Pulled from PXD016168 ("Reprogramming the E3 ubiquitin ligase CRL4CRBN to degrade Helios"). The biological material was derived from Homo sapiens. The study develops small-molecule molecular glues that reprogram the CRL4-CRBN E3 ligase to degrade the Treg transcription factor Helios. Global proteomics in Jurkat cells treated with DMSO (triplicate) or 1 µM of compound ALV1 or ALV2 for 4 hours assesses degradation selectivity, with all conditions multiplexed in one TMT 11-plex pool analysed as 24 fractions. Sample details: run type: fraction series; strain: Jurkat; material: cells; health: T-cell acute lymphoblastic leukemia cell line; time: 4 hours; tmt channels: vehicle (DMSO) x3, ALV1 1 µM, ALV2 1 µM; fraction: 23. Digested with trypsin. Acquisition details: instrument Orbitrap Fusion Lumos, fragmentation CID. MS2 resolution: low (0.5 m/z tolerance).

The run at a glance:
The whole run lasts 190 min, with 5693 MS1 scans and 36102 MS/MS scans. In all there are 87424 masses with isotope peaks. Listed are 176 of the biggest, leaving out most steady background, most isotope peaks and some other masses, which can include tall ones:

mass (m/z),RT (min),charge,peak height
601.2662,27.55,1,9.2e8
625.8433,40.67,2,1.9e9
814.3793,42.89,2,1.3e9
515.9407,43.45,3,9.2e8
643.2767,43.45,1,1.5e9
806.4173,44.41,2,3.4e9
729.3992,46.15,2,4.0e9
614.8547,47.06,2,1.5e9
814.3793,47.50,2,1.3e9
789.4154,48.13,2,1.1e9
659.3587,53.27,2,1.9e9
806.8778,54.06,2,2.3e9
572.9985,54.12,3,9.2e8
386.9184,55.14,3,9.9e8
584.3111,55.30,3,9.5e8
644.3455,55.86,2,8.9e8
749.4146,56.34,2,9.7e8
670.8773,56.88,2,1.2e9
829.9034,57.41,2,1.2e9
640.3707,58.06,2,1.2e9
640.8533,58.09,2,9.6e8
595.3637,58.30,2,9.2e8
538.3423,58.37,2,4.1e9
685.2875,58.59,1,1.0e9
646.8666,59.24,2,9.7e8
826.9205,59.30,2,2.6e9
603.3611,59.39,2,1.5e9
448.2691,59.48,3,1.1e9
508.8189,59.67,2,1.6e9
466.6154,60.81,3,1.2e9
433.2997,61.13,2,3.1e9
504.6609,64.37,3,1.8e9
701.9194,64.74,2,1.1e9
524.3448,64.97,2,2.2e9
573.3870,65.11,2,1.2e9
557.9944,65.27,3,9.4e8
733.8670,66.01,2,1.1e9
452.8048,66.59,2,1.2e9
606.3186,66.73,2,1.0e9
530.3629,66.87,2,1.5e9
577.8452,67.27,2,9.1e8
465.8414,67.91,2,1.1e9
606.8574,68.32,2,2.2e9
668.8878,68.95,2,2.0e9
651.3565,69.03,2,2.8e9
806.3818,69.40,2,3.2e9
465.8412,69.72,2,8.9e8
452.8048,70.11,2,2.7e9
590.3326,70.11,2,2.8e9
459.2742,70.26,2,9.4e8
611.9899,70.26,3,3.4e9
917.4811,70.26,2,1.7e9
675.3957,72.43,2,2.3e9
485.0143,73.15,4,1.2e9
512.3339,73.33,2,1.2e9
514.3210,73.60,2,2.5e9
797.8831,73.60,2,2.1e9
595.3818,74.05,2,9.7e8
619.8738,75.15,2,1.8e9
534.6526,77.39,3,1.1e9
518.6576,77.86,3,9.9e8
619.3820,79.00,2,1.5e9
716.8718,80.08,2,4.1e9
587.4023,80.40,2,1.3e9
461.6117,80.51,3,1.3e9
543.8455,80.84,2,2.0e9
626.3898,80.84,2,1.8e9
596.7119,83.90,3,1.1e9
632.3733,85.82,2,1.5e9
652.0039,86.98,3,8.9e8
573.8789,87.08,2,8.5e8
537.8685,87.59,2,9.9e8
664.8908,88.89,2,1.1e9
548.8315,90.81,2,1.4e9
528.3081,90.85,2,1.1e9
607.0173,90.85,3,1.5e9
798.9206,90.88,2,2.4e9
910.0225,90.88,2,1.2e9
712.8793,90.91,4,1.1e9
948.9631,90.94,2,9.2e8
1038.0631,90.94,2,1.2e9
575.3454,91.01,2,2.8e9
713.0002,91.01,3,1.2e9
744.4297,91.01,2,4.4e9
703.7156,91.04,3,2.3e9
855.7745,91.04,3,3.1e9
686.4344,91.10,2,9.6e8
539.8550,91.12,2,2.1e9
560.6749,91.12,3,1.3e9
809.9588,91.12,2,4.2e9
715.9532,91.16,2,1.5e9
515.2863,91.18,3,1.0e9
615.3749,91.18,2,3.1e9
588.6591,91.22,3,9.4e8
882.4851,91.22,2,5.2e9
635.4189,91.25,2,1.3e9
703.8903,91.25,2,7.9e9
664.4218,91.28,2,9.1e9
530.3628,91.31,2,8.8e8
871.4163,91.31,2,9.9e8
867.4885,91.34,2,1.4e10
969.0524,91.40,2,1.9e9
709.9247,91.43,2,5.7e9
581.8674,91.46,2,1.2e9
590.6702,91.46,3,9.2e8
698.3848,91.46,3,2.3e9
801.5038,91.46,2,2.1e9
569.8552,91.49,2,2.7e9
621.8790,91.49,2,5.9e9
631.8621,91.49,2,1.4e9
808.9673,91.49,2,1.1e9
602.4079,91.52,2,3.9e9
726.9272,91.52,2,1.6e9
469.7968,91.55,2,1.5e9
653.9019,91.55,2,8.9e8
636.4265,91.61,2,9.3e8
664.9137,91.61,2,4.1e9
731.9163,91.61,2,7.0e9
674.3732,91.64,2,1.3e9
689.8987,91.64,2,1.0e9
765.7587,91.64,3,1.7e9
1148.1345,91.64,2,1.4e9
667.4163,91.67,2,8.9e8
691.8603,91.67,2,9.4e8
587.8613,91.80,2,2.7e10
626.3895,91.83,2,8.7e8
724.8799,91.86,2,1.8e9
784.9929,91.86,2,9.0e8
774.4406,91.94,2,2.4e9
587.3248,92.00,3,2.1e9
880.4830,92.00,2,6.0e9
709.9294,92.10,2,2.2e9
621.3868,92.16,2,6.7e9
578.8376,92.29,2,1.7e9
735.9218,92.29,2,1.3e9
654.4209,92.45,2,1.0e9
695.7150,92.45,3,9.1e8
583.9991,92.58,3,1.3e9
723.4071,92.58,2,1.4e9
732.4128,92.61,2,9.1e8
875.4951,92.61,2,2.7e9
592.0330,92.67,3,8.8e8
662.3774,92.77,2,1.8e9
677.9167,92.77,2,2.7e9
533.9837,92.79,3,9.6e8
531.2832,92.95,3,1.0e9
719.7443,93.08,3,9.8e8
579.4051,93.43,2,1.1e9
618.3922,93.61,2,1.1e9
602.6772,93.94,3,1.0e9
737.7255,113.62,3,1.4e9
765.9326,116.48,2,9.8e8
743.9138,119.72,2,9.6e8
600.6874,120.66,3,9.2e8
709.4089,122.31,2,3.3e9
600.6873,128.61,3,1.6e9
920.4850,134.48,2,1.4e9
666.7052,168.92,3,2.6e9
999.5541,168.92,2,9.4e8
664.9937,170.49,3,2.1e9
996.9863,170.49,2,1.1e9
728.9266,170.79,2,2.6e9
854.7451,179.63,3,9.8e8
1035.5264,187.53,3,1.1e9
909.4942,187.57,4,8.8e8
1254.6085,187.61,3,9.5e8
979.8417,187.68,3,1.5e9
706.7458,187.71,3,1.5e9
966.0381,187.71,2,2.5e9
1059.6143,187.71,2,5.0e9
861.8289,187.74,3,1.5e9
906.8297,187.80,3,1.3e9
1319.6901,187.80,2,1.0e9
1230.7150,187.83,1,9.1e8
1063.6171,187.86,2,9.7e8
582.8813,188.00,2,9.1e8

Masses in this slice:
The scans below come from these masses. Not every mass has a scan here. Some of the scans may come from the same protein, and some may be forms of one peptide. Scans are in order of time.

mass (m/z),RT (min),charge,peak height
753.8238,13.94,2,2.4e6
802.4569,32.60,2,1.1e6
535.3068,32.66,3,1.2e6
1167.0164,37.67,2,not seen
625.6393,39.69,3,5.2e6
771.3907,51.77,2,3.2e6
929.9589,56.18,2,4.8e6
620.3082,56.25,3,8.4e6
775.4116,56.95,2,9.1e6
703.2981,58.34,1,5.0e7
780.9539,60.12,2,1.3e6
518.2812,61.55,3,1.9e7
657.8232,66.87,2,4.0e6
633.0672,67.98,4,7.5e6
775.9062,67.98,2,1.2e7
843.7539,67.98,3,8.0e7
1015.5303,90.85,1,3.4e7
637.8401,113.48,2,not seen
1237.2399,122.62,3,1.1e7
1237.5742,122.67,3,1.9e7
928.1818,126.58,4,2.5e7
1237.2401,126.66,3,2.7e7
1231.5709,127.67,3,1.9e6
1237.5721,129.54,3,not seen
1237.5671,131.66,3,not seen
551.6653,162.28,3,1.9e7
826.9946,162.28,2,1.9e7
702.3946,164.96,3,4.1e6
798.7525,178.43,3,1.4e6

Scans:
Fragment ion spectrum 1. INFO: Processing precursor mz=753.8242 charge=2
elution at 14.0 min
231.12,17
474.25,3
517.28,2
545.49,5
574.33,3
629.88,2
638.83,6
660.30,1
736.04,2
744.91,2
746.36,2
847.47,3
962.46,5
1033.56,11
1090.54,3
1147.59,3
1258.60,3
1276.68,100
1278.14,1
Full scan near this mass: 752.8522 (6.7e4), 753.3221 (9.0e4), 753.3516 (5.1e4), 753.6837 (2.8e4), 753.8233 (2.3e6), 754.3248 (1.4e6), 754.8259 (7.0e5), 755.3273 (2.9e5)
Likeliest peptide: [+229.1629]-DGDTQTDAGGEPD (almost certain)
Marked peaks: y2 at 231.12 | y5 at 474.25 | b3 at 517.28 | y7 at 660.30 | precursor-H2O²⁺ at 744.91 | b5 at 746.36 | b6 at 847.47 | b7 at 962.46 | b8 at 1033.56 | b9 at 1090.54 | b10 at 1147.59 | b11-H2O at 1258.60 | b11 at 1276.68

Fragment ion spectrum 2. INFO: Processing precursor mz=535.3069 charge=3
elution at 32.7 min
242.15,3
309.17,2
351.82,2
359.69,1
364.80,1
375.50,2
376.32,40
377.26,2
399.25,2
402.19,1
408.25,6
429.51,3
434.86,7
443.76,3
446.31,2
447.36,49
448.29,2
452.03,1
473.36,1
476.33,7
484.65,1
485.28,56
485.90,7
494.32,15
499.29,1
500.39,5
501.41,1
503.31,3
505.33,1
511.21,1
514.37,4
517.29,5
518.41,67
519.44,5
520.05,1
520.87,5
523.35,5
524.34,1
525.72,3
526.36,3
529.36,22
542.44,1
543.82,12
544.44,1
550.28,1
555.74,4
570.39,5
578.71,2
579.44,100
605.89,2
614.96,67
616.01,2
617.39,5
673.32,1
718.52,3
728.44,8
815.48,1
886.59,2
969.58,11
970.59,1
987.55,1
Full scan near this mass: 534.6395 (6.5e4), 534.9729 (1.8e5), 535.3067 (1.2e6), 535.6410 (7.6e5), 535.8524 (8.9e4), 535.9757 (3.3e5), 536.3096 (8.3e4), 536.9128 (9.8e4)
Likeliest peptide: [+229.1629]-SPAGGESATVAAK[+229.1629] (almost certain)
Marked peaks: y1 at 376.32 | y1 13C at 377.26 | b7²⁺ at 408.25 | b8-H2O²⁺ at 434.86 | b8²⁺ at 443.76 | y2 at 447.36 | y2 13C at 448.29 | b3 at 485.28 | b9²⁺ or y8-H2O²⁺ at 494.32 | y3-H2O at 500.39 | y3-H2O 13C at 501.41 | y8²⁺ at 503.31 | a4 at 514.37 | y3 at 518.41 | y3 13C at 519.44 | precursor-H2O³⁺ at 529.36 | b10²⁺ at 543.82 | b11-H2O²⁺ at 570.39 | b11²⁺ at 579.44 | b12-H2O²⁺ at 605.89 | b12²⁺ at 614.96 | y4 at 617.39 | y5 at 718.52 | b6 at 728.44 | b7 at 815.48 | b9-H2O at 969.58 | b9-H2O 13C at 970.59

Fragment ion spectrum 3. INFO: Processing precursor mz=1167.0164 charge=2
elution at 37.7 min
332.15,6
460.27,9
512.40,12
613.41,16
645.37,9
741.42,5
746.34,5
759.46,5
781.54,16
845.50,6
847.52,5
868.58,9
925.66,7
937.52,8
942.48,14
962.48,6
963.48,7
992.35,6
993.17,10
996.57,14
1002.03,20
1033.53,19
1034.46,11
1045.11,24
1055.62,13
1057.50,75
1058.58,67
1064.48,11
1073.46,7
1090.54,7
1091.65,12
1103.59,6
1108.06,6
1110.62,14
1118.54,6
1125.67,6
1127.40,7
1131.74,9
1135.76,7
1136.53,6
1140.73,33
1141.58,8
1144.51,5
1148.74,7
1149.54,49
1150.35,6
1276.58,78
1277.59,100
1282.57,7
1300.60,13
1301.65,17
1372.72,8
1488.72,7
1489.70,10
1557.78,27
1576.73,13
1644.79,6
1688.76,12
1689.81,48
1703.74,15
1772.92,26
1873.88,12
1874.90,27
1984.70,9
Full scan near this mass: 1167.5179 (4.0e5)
Relative to scan 1, the neutral mass is about 826.38 Da heavier. The peaks in common include scan 1's b5, b6, b7, b8, b9 and b11. Shifted by that mass: that scan's y2 to 1057.50 (y10 here), y5 to 1300.60 (y13 here).
Likeliest peptide: [+229.1629]-DGDTQTDAGGEPDSLGQQPTD (almost certain)
Marked peaks: y3 at 332.15 | y4 at 460.27 | y6 at 645.37 | y7-NH3 at 741.42 | b5 at 746.34 | y8 at 845.50 | b6 at 847.52 | y9-H2O at 942.48 | b7 at 962.48 | b8 at 1033.53 | b8 13C at 1034.46 | y10 at 1057.50 | b9-NH3 at 1073.46 | b9 at 1090.54 | b11 at 1276.58 | y13-H2O at 1282.57 | y13 at 1300.60 | b13 at 1488.72 | b14-H2O at 1557.78 | b15 at 1688.76 | b17 at 1873.88 | b18-NH3 at 1984.70

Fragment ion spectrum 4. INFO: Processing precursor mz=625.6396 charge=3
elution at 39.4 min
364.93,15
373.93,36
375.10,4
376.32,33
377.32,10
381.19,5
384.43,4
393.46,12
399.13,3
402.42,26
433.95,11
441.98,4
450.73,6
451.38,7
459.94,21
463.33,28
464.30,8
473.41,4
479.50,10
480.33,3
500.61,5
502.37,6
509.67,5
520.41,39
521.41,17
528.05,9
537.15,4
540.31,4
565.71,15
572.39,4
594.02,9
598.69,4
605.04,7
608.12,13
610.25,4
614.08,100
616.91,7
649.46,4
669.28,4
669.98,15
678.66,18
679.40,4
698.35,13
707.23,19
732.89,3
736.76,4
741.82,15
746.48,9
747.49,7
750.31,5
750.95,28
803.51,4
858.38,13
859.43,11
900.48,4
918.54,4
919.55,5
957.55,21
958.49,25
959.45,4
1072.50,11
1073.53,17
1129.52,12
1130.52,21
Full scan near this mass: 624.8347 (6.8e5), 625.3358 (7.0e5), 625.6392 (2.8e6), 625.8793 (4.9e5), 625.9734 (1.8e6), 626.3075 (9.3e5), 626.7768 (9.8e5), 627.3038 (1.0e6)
Likeliest peptide: [+229.1629]-M[+15.9949]YTGC[+57.0215]VDGPEGSK[+229.1629] (almost certain)
Marked peaks: y5²⁺ at 373.93 | y1 at 376.32 | y6²⁺ at 402.42 | y7²⁺ at 459.94 | y2 at 463.33 | y2 13C at 464.30 | b6²⁺ at 479.50 | y3-H2O at 502.37 | y3 at 520.41 | y3 13C at 521.41 | b2 at 540.31 | b9²⁺ at 614.08 | y4 at 649.46 | b10-H2O²⁺ at 669.28 | b10²⁺ at 678.66 | b4 at 698.35 | y5 at 746.48 | y6 at 803.51 | b5 at 858.38 | y7-H2O at 900.48 | y7 at 918.54 | b6 at 957.55 | b7 at 1072.50 | b8 at 1129.52

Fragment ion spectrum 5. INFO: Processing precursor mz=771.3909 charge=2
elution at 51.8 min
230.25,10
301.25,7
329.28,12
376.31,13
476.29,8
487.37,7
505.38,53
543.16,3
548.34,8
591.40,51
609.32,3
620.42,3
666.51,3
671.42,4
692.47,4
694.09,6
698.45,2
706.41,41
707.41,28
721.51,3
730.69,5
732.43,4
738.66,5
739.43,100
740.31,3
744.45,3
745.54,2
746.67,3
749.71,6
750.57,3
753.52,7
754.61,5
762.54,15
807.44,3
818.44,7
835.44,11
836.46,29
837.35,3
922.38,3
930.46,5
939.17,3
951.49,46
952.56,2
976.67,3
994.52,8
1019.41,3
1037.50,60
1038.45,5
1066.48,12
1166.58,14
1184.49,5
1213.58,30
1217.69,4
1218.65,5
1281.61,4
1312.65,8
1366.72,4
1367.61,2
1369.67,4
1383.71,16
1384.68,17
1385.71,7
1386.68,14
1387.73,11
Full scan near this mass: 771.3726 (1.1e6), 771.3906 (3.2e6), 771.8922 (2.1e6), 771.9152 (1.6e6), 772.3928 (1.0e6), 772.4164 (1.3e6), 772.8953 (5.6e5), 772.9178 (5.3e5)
Likeliest peptide: [+229.1629]-VFDDESDEK[+229.1629] (almost certain)
Marked peaks: a1 at 301.25 | b1 at 329.28 | y1 at 376.31 | y2-H2O at 487.37 | y2 at 505.38 | b3 at 591.40 | y3 at 620.42 | b4 at 706.41 | y4 at 707.41 | precursor-H2O²⁺ at 762.54 | a5 at 807.44 | b5 at 835.44 | y5 at 836.46 | y5 13C at 837.35 | b6 at 922.38 | y6 at 951.49 | y6 13C at 952.56 | b7-H2O at 1019.41 | b7 at 1037.50 | b7 13C at 1038.45 | y7 at 1066.48 | b8 at 1166.58 | y8 at 1213.58

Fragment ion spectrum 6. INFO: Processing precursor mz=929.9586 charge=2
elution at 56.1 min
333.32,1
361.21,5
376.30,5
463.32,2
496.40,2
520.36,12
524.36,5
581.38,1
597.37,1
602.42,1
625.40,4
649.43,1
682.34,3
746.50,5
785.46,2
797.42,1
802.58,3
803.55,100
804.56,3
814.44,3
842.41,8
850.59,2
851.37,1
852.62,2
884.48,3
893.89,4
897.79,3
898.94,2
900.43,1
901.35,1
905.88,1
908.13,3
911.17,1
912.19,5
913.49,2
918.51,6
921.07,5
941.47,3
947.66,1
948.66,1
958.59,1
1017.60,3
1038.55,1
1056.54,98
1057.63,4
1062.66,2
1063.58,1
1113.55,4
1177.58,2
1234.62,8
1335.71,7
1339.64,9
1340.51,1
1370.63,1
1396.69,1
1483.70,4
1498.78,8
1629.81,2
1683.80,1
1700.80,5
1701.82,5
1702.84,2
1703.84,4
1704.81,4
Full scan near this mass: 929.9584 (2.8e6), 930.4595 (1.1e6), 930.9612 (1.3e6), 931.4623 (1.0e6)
Against scan 4, this peptide measures about 15.99 Da lighter. Recurring here: scan 4's y1, y2, y3, y4, y5, y6 and y7. Shifted by that mass: scan 4's b2 to 524.36, b4 to 682.34, b5 to 842.41, b6 to 941.47, b7 to 1056.54.
Likeliest peptide: [+229.1629]-MYTGC[+57.0215]VDGPEGSK[+229.1629] (almost certain)
Marked peaks: b1 at 361.21 | y1 at 376.30 | y2 at 463.32 | y3 at 520.36 | b2 at 524.36 | a3 at 597.37 | b3 at 625.40 | y4 at 649.43 | b4 at 682.34 | y5 at 746.50 | y6-H2O at 785.46 | y6 at 803.55 | y6 13C at 804.56 | a5 at 814.44 | b5 at 842.41 | y7 at 918.51 | precursor-H2O²⁺ at 921.07 | b6 at 941.47 | y8 at 1017.60 | b7-H2O at 1038.55 | b7 at 1056.54 | b7 13C at 1057.63 | b8 at 1113.55 | y9 at 1177.58 | y10 at 1234.62 | y11 at 1335.71 | b10 at 1339.64 | b10 13C at 1340.51 | b11 at 1396.69 | b12 at 1483.70 | y12 at 1498.78

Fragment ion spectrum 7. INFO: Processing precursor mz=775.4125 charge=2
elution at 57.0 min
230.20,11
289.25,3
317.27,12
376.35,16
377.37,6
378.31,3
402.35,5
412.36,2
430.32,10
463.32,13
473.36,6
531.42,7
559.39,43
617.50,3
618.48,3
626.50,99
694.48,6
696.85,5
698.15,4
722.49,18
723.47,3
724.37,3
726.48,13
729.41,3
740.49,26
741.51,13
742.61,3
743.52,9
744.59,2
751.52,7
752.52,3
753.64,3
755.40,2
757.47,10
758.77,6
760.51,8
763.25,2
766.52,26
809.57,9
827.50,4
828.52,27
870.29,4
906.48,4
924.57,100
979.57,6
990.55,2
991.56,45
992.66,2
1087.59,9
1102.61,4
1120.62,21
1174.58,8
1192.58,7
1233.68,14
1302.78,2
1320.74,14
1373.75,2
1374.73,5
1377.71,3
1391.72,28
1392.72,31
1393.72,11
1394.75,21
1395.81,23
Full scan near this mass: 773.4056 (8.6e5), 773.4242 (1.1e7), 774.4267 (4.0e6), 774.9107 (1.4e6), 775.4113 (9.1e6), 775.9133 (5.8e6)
Likeliest peptide: [+229.1629]-SLEYSDYSK[+229.1629] (almost certain)
Marked peaks: a1 at 289.25 | b1 at 317.27 | y1 at 376.35 | y1 13C at 377.37 | a2 at 402.35 | b2-H2O at 412.36 | b2 at 430.32 | y2 at 463.32 | a3 at 531.42 | b3 at 559.39 | y8²⁺ at 617.50 | y3 at 626.50 | a4 at 694.48 | b4 at 722.49 | y4-NH3 at 724.37 | y4 at 741.51 | y4 13C at 742.61 | precursor-H2O²⁺ at 766.52 | b5 at 809.57 | y5 at 828.52 | b6-H2O at 906.48 | b6 at 924.57 | y6 at 991.56 | y6 13C at 992.66 | b7 at 1087.59 | y7-H2O at 1102.61 | y7 at 1120.62 | b8 at 1174.58 | y8 at 1233.68

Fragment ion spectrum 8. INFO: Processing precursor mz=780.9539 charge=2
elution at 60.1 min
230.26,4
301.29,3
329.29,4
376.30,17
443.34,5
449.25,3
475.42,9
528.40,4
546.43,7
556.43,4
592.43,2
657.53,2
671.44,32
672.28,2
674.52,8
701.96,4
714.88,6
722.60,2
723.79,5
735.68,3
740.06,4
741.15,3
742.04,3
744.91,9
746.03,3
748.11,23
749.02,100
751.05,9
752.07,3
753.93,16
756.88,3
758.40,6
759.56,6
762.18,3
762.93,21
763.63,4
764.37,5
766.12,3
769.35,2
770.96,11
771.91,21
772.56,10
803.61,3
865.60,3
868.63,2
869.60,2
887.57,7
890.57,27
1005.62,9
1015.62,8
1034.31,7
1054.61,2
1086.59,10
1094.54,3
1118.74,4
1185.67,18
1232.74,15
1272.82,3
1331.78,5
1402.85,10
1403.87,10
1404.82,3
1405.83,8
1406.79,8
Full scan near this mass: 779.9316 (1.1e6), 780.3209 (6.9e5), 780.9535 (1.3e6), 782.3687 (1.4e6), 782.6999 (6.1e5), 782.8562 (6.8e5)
Likeliest peptide: [+229.1629]-VNLDSEQAVK[+229.1629] (almost certain)
Marked peaks: a1 at 301.29 | b1 at 329.29 | y1 at 376.30 | b2 at 443.34 | y2 at 475.42 | y3 at 546.43 | b3 at 556.43 | y4-NH3 at 657.53 | b4 at 671.44 | b4 13C at 672.28 | y4 at 674.52 | b5 at 758.40 | precursor-H2O²⁺ at 771.91 | y5 at 803.61 | b6 at 887.57 | y6 at 890.57 | y7 at 1005.62 | b7 at 1015.62 | b8 at 1086.59 | y8 at 1118.74 | b9 at 1185.67 | y9 at 1232.74

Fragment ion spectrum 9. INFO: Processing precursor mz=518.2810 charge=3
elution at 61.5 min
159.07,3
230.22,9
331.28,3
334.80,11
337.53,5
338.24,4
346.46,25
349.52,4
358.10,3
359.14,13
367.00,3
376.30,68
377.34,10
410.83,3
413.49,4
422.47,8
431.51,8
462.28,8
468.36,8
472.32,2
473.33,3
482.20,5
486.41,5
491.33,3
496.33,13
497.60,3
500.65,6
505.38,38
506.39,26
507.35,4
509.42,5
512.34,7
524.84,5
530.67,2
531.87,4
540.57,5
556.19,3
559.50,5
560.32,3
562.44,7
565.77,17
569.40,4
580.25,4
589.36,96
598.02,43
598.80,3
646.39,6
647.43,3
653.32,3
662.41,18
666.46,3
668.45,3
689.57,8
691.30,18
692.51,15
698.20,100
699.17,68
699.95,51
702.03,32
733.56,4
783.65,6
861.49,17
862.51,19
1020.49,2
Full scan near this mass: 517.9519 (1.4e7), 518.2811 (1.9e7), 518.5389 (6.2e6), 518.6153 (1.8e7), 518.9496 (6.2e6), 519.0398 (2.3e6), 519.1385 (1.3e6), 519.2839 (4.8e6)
Likeliest peptide: [+229.1629]-EFEENGLEK[+229.1629] (highly likely)
Marked peaks: a1 at 331.28 | y4²⁺ at 338.24 | b1 at 359.14 | y1 at 376.30 | y1 13C at 377.34 | b6²⁺ at 468.36 | y2 at 505.38 | b8²⁺ at 589.36 | y8²⁺ at 598.02

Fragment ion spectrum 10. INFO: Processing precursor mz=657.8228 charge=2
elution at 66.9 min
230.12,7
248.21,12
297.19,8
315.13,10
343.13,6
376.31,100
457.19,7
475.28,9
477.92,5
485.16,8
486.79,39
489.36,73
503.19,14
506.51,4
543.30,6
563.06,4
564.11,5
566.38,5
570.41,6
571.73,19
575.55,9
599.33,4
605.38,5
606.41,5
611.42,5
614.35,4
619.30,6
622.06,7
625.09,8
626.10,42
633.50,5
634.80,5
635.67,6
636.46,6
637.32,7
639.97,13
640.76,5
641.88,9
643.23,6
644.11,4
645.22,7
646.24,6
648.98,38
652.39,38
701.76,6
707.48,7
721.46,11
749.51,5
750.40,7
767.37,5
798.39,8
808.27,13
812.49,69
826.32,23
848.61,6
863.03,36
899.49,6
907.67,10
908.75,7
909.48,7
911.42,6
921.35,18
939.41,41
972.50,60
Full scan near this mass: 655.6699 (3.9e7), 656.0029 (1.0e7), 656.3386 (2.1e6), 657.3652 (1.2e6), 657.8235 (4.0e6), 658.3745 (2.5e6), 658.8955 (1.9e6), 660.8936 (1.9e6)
Likeliest peptide: GDGLC[+57.0215]C[+57.0215]YLK[+229.1629] (almost certain)
Marked peaks: b3 at 230.12 | b4 at 343.13 | y1 at 376.31 | b5-H2O at 485.16 | y5²⁺ at 486.79 | y2 at 489.36 | b5 at 503.19 | y6²⁺ at 543.30 | y7²⁺ at 571.73 | b6-H2O at 645.22 | precursor-H2O²⁺ at 648.98 | y3 at 652.39 | b7-H2O at 808.27 | y4 at 812.49 | b7 at 826.32 | a8 at 911.42 | b8-H2O at 921.35 | b8 at 939.41 | y5 at 972.50

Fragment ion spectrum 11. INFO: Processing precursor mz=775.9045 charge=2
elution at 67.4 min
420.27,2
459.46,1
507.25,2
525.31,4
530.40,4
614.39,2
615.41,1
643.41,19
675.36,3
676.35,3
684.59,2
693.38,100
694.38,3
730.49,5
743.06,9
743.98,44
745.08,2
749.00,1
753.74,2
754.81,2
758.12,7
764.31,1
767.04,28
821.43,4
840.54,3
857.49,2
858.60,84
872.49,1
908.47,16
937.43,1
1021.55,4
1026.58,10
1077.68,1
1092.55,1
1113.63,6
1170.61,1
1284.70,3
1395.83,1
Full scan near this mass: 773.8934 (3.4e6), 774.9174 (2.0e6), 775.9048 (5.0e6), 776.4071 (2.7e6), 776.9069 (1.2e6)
Likeliest peptide: [+229.1629]-QTAISQPASGNTF (almost certain)
Marked peaks: y4-H2O at 420.27 | y5-H2O at 507.25 | y5 at 525.31 | b3 at 530.40 | b4 at 643.41 | y7-H2O at 675.36 | y7 at 693.38 | y7 13C at 694.38 | b5 at 730.49 | precursor-H2O²⁺ at 767.04 | y8 at 821.43 | b6-H2O at 840.54 | b6 at 858.60 | y9 at 908.47 | y10 at 1021.55 | b8 at 1026.58 | b9 at 1113.63 | b11 at 1284.70

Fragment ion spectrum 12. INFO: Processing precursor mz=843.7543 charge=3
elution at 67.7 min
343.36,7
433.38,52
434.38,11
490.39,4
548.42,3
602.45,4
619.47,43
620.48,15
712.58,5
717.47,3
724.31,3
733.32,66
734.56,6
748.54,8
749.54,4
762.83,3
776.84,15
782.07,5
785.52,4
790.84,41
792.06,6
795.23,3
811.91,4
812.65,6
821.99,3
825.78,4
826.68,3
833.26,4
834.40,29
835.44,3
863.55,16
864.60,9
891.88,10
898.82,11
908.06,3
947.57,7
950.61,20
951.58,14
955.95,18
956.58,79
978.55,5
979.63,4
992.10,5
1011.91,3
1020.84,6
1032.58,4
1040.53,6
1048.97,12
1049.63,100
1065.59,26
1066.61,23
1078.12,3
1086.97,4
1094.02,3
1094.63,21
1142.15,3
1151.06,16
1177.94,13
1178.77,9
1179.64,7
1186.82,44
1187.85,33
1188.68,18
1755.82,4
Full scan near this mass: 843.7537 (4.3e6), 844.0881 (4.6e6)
Likeliest peptide: [+229.1629]-LFEESDDK[+229.1629]EDEDADGK[+229.1629] (almost certain)
Marked peaks: b1 at 343.36 | y2 at 433.38 | y2 13C at 434.38 | b2 at 490.39 | y3 at 548.42 | y4 or b3 at 619.47 | y5-NH3 at 717.47 | y9²⁺ at 733.32 | b4 at 748.54 | b4 13C at 749.54 | b9²⁺ at 776.84 | y10²⁺ at 790.84 | b10²⁺ at 834.40 | y6 at 863.55 | y6 13C at 864.60 | y12²⁺ at 891.88 | b11²⁺ at 898.82 | b6 at 950.61 | b6 13C at 951.58 | y13²⁺ or b12²⁺ at 955.95 | y7 at 978.55 | y7 13C at 979.63 | y14²⁺ at 1020.84 | b14²⁺ at 1048.97 | b7 at 1065.59 | y15²⁺ at 1094.02

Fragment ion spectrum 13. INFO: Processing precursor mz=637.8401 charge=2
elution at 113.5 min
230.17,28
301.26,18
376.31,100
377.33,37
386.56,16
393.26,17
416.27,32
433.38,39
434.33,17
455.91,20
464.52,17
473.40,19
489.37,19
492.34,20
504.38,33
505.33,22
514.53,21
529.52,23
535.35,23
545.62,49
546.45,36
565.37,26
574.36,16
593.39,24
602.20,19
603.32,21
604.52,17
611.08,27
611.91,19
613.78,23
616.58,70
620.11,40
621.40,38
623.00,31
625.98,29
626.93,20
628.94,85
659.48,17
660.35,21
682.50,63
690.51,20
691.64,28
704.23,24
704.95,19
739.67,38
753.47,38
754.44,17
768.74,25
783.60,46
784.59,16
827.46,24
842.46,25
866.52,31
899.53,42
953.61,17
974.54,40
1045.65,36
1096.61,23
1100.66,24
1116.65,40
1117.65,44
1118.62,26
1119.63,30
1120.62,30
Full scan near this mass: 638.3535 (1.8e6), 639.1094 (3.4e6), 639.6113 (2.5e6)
Likeliest peptide: [+229.1629]-AFSFPSSFR (highly likely)
Marked peaks: b1 at 301.26 | b3 at 535.35 | y5 at 593.39 | precursor-H2O²⁺ at 628.94 | b4 at 682.50 | y7 at 827.46 | b6 at 866.52 | b7 at 953.61 | y8 at 974.54 | b8 at 1100.66

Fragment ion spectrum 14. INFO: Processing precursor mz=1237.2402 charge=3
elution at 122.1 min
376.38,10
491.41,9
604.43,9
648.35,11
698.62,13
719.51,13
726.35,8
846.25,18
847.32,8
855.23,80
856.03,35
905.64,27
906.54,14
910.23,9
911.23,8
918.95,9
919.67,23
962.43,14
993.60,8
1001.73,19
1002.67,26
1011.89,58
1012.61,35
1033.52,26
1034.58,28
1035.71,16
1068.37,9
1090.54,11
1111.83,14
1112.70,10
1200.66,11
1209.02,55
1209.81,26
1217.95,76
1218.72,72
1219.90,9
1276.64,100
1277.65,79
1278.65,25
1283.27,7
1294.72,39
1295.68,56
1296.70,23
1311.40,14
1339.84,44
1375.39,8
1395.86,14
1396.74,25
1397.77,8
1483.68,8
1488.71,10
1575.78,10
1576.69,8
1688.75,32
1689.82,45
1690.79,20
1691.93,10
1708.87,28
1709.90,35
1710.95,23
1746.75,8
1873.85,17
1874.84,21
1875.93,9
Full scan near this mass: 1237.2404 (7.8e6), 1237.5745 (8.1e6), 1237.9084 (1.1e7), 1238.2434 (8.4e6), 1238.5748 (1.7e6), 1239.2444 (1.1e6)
Compared with scan 3, this peptide measures about 1376.68 Da heavier. Shared peaks include scan 3's b7, b8, b9, b11, b13, b15 and b17. Shifted by that mass: that scan's y3 to 1708.87 (y12 here).
Likeliest peptide: [+229.1629]-DGDTQTDAGGEPDSLGQQPTDTPYEWDLDK[+229.1629] (almost certain)
Marked peaks: y1 at 376.38 | y2 at 491.41 | y3 at 604.43 | y9²⁺ at 698.62 | y4 at 719.51 | y12²⁺ at 855.23 | y5 at 905.64 | y5 13C at 906.54 | y13²⁺ at 918.95 | b7 at 962.43 | b18²⁺ at 1001.73 | y15-H2O²⁺ at 1002.67 | y15²⁺ at 1011.89 | b8 at 1033.52 | y6 at 1034.58 | y6 13C at 1035.71 | y16²⁺ at 1068.37 | b9 at 1090.54 | y17²⁺ at 1111.83 | b22²⁺ at 1209.02 | y19²⁺ at 1217.95 | b11 at 1276.64 | b11 13C at 1277.65 | y8 at 1294.72 | y9 at 1395.86 | b13 at 1488.71 | b14 at 1575.78 | b14 13C at 1576.69 | b15 at 1688.75 | y12 at 1708.87 | y12 13C at 1709.90 | b17 at 1873.85 | b17 13C at 1874.84

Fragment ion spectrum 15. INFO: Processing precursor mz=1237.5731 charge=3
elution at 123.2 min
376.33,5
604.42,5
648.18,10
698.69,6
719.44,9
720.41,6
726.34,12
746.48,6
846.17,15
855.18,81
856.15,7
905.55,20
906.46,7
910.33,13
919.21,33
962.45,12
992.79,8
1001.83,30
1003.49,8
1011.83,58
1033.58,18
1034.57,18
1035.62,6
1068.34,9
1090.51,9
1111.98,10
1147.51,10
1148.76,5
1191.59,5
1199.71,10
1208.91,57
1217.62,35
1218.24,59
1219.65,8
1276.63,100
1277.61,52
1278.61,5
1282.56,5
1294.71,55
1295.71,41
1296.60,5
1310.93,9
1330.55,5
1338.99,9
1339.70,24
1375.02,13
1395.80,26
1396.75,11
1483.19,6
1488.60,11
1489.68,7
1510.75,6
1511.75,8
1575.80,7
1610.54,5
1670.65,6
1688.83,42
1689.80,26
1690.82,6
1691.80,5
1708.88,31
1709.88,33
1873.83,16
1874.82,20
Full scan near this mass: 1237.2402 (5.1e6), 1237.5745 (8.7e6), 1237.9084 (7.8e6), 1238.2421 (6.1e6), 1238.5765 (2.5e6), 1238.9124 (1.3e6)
Likeliest peptide: [+229.1629]-DGDTQTDAGGEPDSLGQ[+0.9840]QPTDTPYEWDLDK[+229.1629] (about even) or [+229.1629]-DGDTQTDAGGEPDSLGQQ[+0.9840]PTDTPYEWDLDK[+229.1629] (about even) or [+229.1629]-DGDTQTDAGGEPDSLGQQPTDTPYEWDLDK[+229.1629] via the M+1 peak (less likely)
Marked peaks (first sequence): y1 at 376.33 | y3 at 604.42 | y8²⁺ at 648.18 | y9²⁺ at 698.69 | y4 at 719.44 | b5 at 746.48 | y12²⁺ at 855.18 | y5 at 905.55 | y5 13C at 906.46 | y13²⁺ at 919.21 | b7 at 962.45 | b18²⁺ at 1001.83 | y15²⁺ at 1011.83 | b8 at 1033.58 | y6 at 1034.57 | y6 13C at 1035.62 | y16²⁺ at 1068.34 | b9 at 1090.51 | y17²⁺ at 1111.98 | b10 at 1147.51 | b22²⁺ at 1208.91 | y19²⁺ at 1218.24 | b11 at 1276.63 | b11 13C at 1277.61 | y20²⁺ at 1282.56 | y8 at 1294.71 | y8 13C at 1295.71 | y21²⁺ at 1310.93 | b24²⁺ at 1338.99 | y22²⁺ at 1339.70 | y23²⁺ at 1375.02 | y9 at 1395.80 | y9 13C at 1396.75 | y25²⁺ at 1483.19 | b13 at 1488.60 | b13 13C at 1489.68 | y10 at 1510.75 | b14 at 1575.80 | b15 at 1688.83 | b15 13C at 1689.80 | y12 at 1708.88 | y12 13C at 1709.88 | b17 at 1874.82

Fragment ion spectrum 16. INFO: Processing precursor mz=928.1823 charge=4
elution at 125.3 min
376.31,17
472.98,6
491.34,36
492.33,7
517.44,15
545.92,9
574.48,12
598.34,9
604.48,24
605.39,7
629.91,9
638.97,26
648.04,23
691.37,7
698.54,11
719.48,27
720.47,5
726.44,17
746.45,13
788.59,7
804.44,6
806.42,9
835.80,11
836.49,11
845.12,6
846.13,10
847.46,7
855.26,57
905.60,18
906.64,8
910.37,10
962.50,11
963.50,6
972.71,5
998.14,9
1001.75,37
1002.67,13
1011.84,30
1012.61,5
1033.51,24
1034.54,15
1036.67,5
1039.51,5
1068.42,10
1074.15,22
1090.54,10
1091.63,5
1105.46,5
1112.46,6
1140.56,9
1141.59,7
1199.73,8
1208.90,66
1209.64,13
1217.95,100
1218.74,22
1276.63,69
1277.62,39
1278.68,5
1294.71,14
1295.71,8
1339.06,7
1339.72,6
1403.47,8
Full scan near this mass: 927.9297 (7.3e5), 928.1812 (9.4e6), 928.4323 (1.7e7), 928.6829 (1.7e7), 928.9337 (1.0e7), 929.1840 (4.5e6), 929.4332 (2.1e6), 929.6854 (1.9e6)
Same neutral mass as scan 14, in a different charge state, but 3 min later. Shared peaks include that scan's y4, y5, y8, y9²⁺, y12²⁺, y15²⁺, y16²⁺ and y19²⁺.
Likeliest peptide: [+229.1629]-DGDTQTDAGGEPDSLGQQPTDTPYEWDLDK[+229.1629] (almost certain)
Marked peaks: y1 at 376.31 | y2 at 491.34 | y2 13C at 492.33 | b3 or b8²⁺ at 517.44 | b9²⁺ at 545.92 | b10²⁺ at 574.48 | y3 at 604.48 | y3 13C at 605.39 | b11²⁺ or y8-H2O²⁺ at 638.97 | y8²⁺ at 648.04 | y9²⁺ at 698.54 | y4 at 719.48 | y4 13C at 720.47 | b5 at 746.45 | y11²⁺ at 806.42 | b15²⁺ at 845.12 | b6 at 847.46 | y12²⁺ at 855.26 | y5 at 905.60 | y5 13C at 906.64 | b7 at 962.50 | b7 13C at 963.50 | b18²⁺ at 1001.75 | y15²⁺ at 1011.84 | b8 at 1033.51 | y16²⁺ at 1068.42 | b9 at 1090.54 | b22-H2O²⁺ at 1199.73 | b22²⁺ at 1208.90 | y19²⁺ at 1217.95 | b11 at 1276.63 | b11 13C at 1277.62 | y8 at 1294.71 | y8 13C at 1295.71 | b25²⁺ at 1403.47

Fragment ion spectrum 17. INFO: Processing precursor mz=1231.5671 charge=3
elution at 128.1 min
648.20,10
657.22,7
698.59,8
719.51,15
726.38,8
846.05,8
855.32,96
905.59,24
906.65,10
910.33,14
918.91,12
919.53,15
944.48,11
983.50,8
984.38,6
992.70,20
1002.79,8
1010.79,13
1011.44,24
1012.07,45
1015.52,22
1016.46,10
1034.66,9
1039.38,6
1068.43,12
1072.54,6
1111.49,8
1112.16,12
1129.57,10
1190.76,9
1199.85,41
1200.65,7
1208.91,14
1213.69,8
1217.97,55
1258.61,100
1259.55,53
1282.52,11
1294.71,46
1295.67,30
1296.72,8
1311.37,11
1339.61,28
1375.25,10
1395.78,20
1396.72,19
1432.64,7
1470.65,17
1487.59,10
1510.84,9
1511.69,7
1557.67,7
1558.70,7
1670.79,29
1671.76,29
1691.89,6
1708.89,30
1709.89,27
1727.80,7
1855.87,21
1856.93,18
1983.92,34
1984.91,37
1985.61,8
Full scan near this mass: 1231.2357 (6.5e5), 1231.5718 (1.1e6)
Compared with scan 14, the neutral mass is about 17.02 Da lighter. Shared peaks include scan 14's y9²⁺, y12, y12²⁺, y13²⁺, y15²⁺, y16²⁺, y17²⁺ and y19²⁺. Shifted by that mass: scan 14's b14 to 1558.70.
Likeliest peptide: [+229.1629]-DGDTQ[-17.0265]TDAGGEPDSLGQQPTDTPYEWDLDK[+229.1629] (about even)
Marked peaks: y9²⁺ at 698.59 | y4 at 719.51 | y12²⁺ at 855.32 | y5 at 905.59 | y5 13C at 906.65 | y13²⁺ at 918.91 | y15²⁺ at 1011.44 | y6 at 1034.66 | y16²⁺ at 1068.43 | y17²⁺ at 1111.49 | b22²⁺ at 1199.85 | y19²⁺ at 1217.97 | y20²⁺ at 1282.52 | y8 at 1294.71 | y8 13C at 1295.67 | b12-NH3 or y22²⁺ at 1339.61 | y9 at 1395.78 | y9 13C at 1396.72 | y24²⁺ at 1432.64 | b26²⁺ at 1487.59 | y10 at 1510.84 | y10 13C at 1511.69 | b14 at 1558.70 | y12-NH3 at 1691.89 | y12 at 1708.89 | y12 13C at 1709.89

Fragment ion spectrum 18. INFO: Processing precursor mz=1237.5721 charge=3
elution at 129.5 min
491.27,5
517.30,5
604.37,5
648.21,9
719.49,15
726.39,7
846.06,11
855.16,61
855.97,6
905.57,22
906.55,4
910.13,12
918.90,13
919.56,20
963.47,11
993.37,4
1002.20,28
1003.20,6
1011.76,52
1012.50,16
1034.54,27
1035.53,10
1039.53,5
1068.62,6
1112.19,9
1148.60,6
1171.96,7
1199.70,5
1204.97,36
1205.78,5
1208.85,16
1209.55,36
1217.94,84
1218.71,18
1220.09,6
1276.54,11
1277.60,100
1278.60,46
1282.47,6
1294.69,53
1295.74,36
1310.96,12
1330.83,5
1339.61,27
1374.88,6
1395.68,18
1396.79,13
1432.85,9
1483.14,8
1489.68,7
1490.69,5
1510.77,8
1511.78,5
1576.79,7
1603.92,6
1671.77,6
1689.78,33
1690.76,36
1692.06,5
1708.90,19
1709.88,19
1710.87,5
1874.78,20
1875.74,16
Relative to scan 16, the neutral mass is about 0.99 Da heavier. Shared peaks include scan 16's y4, y5, y8, y8²⁺, y12²⁺, y15²⁺, y16²⁺ and y19²⁺.
Likeliest peptide: [+229.1629]-DGDTQTDAGGEPDSLGQ[+0.9840]QPTDTPYEWDLDK[+229.1629] (about even) or [+229.1629]-DGDTQ[+0.9840]TDAGGEPDSLGQQPTDTPYEWDLDK[+229.1629] (less likely) or [+229.1629]-DGDTQTDAGGEPDSLGQQ[+0.9840]PTDTPYEWDLDK[+229.1629] (less likely)
Marked peaks (first sequence): y2 at 491.27 | b3 at 517.30 | y3 at 604.37 | y8²⁺ at 648.21 | y4 at 719.49 | y12²⁺ at 855.16 | y5 at 905.57 | y5 13C at 906.55 | y13²⁺ at 918.90 | b18²⁺ at 1002.20 | y15²⁺ at 1011.76 | y6 at 1034.54 | y6 13C at 1035.53 | y16²⁺ at 1068.62 | y17²⁺ at 1112.19 | y19²⁺ at 1217.94 | b11 at 1276.54 | y8 at 1294.69 | y8 13C at 1295.74 | y21²⁺ at 1310.96 | y9 at 1395.68 | y9 13C at 1396.79 | y24²⁺ at 1432.85 | y25²⁺ at 1483.14 | y10 at 1510.77 | y10 13C at 1511.78 | b15-NH3 at 1671.77 | y12 at 1708.90 | y12 13C at 1709.88 | b17 at 1874.78 | b17 13C at 1875.74

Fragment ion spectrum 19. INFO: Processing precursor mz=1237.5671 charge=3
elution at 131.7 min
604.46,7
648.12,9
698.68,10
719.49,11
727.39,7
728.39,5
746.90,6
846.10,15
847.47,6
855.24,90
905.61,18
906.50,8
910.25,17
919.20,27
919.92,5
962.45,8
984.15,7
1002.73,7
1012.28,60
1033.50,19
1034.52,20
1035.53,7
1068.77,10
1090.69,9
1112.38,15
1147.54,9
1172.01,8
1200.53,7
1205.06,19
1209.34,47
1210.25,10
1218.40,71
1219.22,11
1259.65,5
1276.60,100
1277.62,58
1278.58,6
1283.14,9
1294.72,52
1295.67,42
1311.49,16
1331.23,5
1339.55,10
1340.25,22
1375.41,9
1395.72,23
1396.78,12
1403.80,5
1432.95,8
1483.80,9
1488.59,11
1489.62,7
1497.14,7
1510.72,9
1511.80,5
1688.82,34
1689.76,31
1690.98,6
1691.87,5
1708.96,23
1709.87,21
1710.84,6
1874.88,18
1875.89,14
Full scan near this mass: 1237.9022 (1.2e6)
Relative to scan 16, this peptide measures about 0.98 Da heavier. The peaks in common include that scan's y5, y8, y8²⁺, y9²⁺, y12²⁺, y15²⁺, y16²⁺ and y19²⁺.
Likeliest peptide: [+229.1629]-DGDTQTDAGGEPDSLGQ[+0.9840]QPTDTPYEWDLDK[+229.1629] (more likely than not) or [+229.1629]-DGDTQTDAGGEPDSLGQQ[+0.9840]PTDTPYEWDLDK[+229.1629] (less likely)
Marked peaks (first sequence): y3 at 604.46 | y8²⁺ at 648.12 | y9²⁺ at 698.68 | y4 at 719.49 | b6 at 847.47 | y12²⁺ at 855.24 | y5 at 905.61 | y5 13C at 906.50 | y13²⁺ at 919.20 | b7 at 962.45 | y15²⁺ at 1012.28 | b8 at 1033.50 | y6 at 1034.52 | y6 13C at 1035.53 | y16²⁺ at 1068.77 | b9 at 1090.69 | y17²⁺ at 1112.38 | b10 at 1147.54 | b22²⁺ at 1209.34 | y19²⁺ at 1218.40 | b11-NH3 at 1259.65 | b11 at 1276.60 | b11 13C at 1277.62 | y8 at 1294.72 | y8 13C at 1295.67 | y21²⁺ at 1311.49 | y22²⁺ or b24²⁺ at 1339.55 | y23²⁺ at 1375.41 | y9 at 1395.72 | y9 13C at 1396.78 | b25²⁺ at 1403.80 | y24²⁺ at 1432.95 | b13 at 1488.59 | b13 13C at 1489.62 | y10 at 1510.72 | y10 13C at 1511.80 | b15 at 1688.82 | b15 13C at 1689.76 | y12 at 1708.96 | y12 13C at 1709.87 | b17 at 1874.88 | b17 13C at 1875.89

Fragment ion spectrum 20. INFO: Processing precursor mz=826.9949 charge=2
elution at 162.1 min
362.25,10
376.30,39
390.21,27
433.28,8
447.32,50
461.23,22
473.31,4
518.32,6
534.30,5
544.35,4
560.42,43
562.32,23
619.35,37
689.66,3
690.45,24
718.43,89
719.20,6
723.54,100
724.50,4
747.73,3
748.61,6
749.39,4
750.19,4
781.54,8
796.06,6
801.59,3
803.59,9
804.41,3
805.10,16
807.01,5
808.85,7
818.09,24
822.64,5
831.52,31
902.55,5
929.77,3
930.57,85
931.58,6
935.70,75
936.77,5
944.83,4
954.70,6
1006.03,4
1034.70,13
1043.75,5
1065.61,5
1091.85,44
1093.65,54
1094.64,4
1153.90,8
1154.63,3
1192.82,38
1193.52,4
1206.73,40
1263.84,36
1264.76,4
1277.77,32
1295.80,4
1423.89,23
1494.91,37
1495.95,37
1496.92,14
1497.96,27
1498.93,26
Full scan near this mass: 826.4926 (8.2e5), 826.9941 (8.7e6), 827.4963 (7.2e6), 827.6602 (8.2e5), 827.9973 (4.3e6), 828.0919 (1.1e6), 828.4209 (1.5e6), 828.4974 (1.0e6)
Likeliest peptide: [+229.1629]-C[+57.0215]ATGVLVYLAK[+229.1629] (almost certain)
Marked peaks: a1 at 362.25 | y1 at 376.30 | b1 at 390.21 | a2 at 433.28 | y2 at 447.32 | b2 at 461.23 | a3 at 534.30 | b3-H2O at 544.35 | y3 at 560.42 | b3 at 562.32 | b4 at 619.35 | a5 at 690.45 | b5 at 718.43 | y4 at 723.54 | y4 13C at 724.50 | a6 at 803.59 | precursor-H2O²⁺ at 818.09 | y5 at 822.64 | b6 at 831.52 | a7 at 902.55 | b7 at 930.57 | b7 13C at 931.58 | y6 at 935.70 | y6 13C at 936.77 | y7 at 1034.70 | a8 at 1065.61 | y8 at 1091.85 | b8 at 1093.65 | b8 13C at 1094.64 | y9 at 1192.82 | b9 at 1206.73 | y10 at 1263.84 | y10 13C at 1264.76 | b10 at 1277.77

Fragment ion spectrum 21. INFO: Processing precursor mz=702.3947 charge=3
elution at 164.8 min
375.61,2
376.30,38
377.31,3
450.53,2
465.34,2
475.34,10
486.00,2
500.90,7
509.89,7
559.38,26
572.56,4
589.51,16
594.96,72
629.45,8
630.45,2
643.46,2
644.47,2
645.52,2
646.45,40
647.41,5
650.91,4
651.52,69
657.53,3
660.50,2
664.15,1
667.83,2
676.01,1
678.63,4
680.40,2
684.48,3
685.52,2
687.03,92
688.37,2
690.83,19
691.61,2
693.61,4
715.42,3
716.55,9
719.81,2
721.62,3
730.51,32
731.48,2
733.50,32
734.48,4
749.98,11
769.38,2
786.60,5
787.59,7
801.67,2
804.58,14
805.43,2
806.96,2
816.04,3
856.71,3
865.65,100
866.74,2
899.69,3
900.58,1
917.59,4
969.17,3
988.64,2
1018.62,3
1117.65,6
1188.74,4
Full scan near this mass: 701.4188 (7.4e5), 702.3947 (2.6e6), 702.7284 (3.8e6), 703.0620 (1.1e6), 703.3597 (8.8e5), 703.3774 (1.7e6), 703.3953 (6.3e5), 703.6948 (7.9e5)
Likeliest peptide: [+229.1629]-AEVMADTAVALASGNVK[+229.1629] (almost certain)
Marked peaks: y1 at 376.30 | y1 13C at 377.31 | y2 at 475.34 | b8-H2O²⁺ at 500.90 | b8²⁺ at 509.89 | b9²⁺ at 559.38 | y3 at 589.51 | b10²⁺ at 594.96 | y4-NH3 at 629.45 | y4 at 646.45 | y4 13C at 647.41 | b11²⁺ at 651.52 | b12²⁺ at 687.03 | y5-NH3 at 716.55 | b13²⁺ at 730.51 | y5 at 733.50 | y5 13C at 734.48 | b14-H2O²⁺ at 749.98 | y6-H2O at 786.60 | y6-NH3 at 787.59 | y6 at 804.58 | y6 13C at 805.43 | b15²⁺ at 816.04 | b16²⁺ at 865.65 | y7-H2O at 899.69 | y7-H2O 13C at 900.58 | y7 at 917.59 | y8 at 988.64 | b8 at 1018.62 | b9 at 1117.65 | b10 at 1188.74

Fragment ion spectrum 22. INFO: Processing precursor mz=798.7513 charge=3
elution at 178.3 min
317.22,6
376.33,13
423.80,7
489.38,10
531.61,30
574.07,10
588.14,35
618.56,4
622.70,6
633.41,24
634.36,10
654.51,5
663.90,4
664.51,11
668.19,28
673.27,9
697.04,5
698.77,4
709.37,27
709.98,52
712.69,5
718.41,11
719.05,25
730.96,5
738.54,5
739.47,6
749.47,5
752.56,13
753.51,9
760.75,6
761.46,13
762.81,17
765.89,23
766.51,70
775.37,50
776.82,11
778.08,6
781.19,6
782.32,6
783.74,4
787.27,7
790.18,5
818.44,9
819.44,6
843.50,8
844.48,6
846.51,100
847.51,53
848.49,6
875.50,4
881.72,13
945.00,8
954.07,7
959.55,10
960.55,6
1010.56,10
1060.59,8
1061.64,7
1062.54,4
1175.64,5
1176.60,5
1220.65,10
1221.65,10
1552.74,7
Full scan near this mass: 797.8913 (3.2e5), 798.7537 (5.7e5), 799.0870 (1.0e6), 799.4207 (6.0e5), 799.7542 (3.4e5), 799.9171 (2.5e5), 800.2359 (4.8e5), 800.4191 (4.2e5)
Likeliest peptide: [+229.1629]-LFTFHADIC[+57.0215]TLPDT[+27.9949]EK[+229.1629] (highly likely)
Marked peaks: y1 at 376.33 | y5²⁺ at 423.80 | b7²⁺ at 531.61 | b8²⁺ at 588.14 | b9²⁺ at 668.19 | b10-H2O²⁺ at 709.37 | b10²⁺ at 718.41 | b4 at 738.54 | y4 at 749.47 | y11²⁺ at 760.75 | b11-H2O²⁺ at 765.89 | b11²⁺ at 775.37 | y5 at 846.51 | y5 13C at 847.51 | b5 at 875.50 | y6 at 959.55 | y6 13C at 960.55 | y7 at 1060.59 | y8 at 1220.65 | y8 13C at 1221.65

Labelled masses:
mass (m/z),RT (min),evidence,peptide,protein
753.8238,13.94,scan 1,[+229.1629]-DGDTQTDAGGEPD,HTATSF1
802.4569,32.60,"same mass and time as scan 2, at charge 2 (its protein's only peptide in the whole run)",[+229.1629]-SPAGGESATVAAK[+229.1629],NAA30 (rests on one peptide)
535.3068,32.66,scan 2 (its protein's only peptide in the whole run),[+229.1629]-SPAGGESATVAAK[+229.1629],NAA30 (rests on one peptide)
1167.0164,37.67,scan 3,[+229.1629]-DGDTQTDAGGEPDSLGQQPTD,HTATSF1
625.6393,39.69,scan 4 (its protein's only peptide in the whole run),[+229.1629]-M[+15.9949]YTGC[+57.0215]VDGPEGSK[+229.1629],GNA15 (rests on one peptide)
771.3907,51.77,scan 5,[+229.1629]-VFDDESDEK[+229.1629],HTATSF1
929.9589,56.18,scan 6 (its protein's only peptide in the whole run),[+229.1629]-MYTGC[+57.0215]VDGPEGSK[+229.1629],GNA15 (rests on one peptide)
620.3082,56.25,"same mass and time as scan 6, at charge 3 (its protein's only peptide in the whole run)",[+229.1629]-MYTGC[+57.0215]VDGPEGSK[+229.1629],GNA15 (rests on one peptide)
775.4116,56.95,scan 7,[+229.1629]-SLEYSDYSK[+229.1629],EIF2B1
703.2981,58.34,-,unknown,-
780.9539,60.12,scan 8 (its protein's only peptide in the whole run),[+229.1629]-VNLDSEQAVK[+229.1629],POLD3 (rests on one peptide)
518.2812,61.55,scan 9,[+229.1629]-EFEENGLEK[+229.1629],HTATSF1
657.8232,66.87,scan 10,GDGLC[+57.0215]C[+57.0215]YLK[+229.1629],HTATSF1
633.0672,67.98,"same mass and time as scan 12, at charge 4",[+229.1629]-LFEESDDK[+229.1629]EDEDADGK[+229.1629],HTATSF1
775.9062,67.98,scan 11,[+229.1629]-QTAISQPASGNTF,UBAP2L
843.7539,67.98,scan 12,[+229.1629]-LFEESDDK[+229.1629]EDEDADGK[+229.1629],HTATSF1
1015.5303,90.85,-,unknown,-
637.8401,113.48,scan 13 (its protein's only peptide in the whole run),[+229.1629]-AFSFPSSFR,ZNF709 (rests on one peptide)
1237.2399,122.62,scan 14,[+229.1629]-DGDTQTDAGGEPDSLGQQPTDTPYEWDLDK[+229.1629],HTATSF1
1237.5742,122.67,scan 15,[+229.1629]-DGDTQTDAGGEPDSLGQ[+0.9840]QPTDTPYEWDLDK[+229.1629] (modification uncertain),HTATSF1
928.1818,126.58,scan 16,[+229.1629]-DGDTQTDAGGEPDSLGQQPTDTPYEWDLDK[+229.1629],HTATSF1
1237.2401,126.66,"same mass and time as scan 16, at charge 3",[+229.1629]-DGDTQTDAGGEPDSLGQQPTDTPYEWDLDK[+229.1629],HTATSF1
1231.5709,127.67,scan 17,[+229.1629]-DGDTQ[-17.0265]TDAGGEPDSLGQQPTDTPYEWDLDK[+229.1629] (uncertain),"HTATSF1, if the peptide is right"
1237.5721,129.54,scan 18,[+229.1629]-DGDTQTDAGGEPDSLGQ[+0.9840]QPTDTPYEWDLDK[+229.1629] (site uncertain),HTATSF1
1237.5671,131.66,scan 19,[+229.1629]-DGDTQTDAGGEPDSLGQ[+0.9840]QPTDTPYEWDLDK[+229.1629] (site uncertain),HTATSF1
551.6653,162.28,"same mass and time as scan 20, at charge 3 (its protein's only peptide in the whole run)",[+229.1629]-C[+57.0215]ATGVLVYLAK[+229.1629],CDCA7 (rests on one peptide)
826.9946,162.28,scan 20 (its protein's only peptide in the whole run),[+229.1629]-C[+57.0215]ATGVLVYLAK[+229.1629],CDCA7 (rests on one peptide)
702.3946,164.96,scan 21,[+229.1629]-AEVMADTAVALASGNVK[+229.1629],NF1
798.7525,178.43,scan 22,[+229.1629]-LFTFHADIC[+57.0215]TLPDT[+27.9949]EK[+229.1629],"ALB of Bos taurus, a contaminant"

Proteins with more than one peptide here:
- Scans 1, 3, 5, 9, 10, 12, 14, 15, 16, 18 and 19: 7 peptides of 17S U2 SnRNP complex component HTATSF1 (HTATSF1, O43719). These scans cover residues 27-56, 182-190, 564-572, 637-645 and 672-687 of its 755 residues. Scan 17 may belong here too.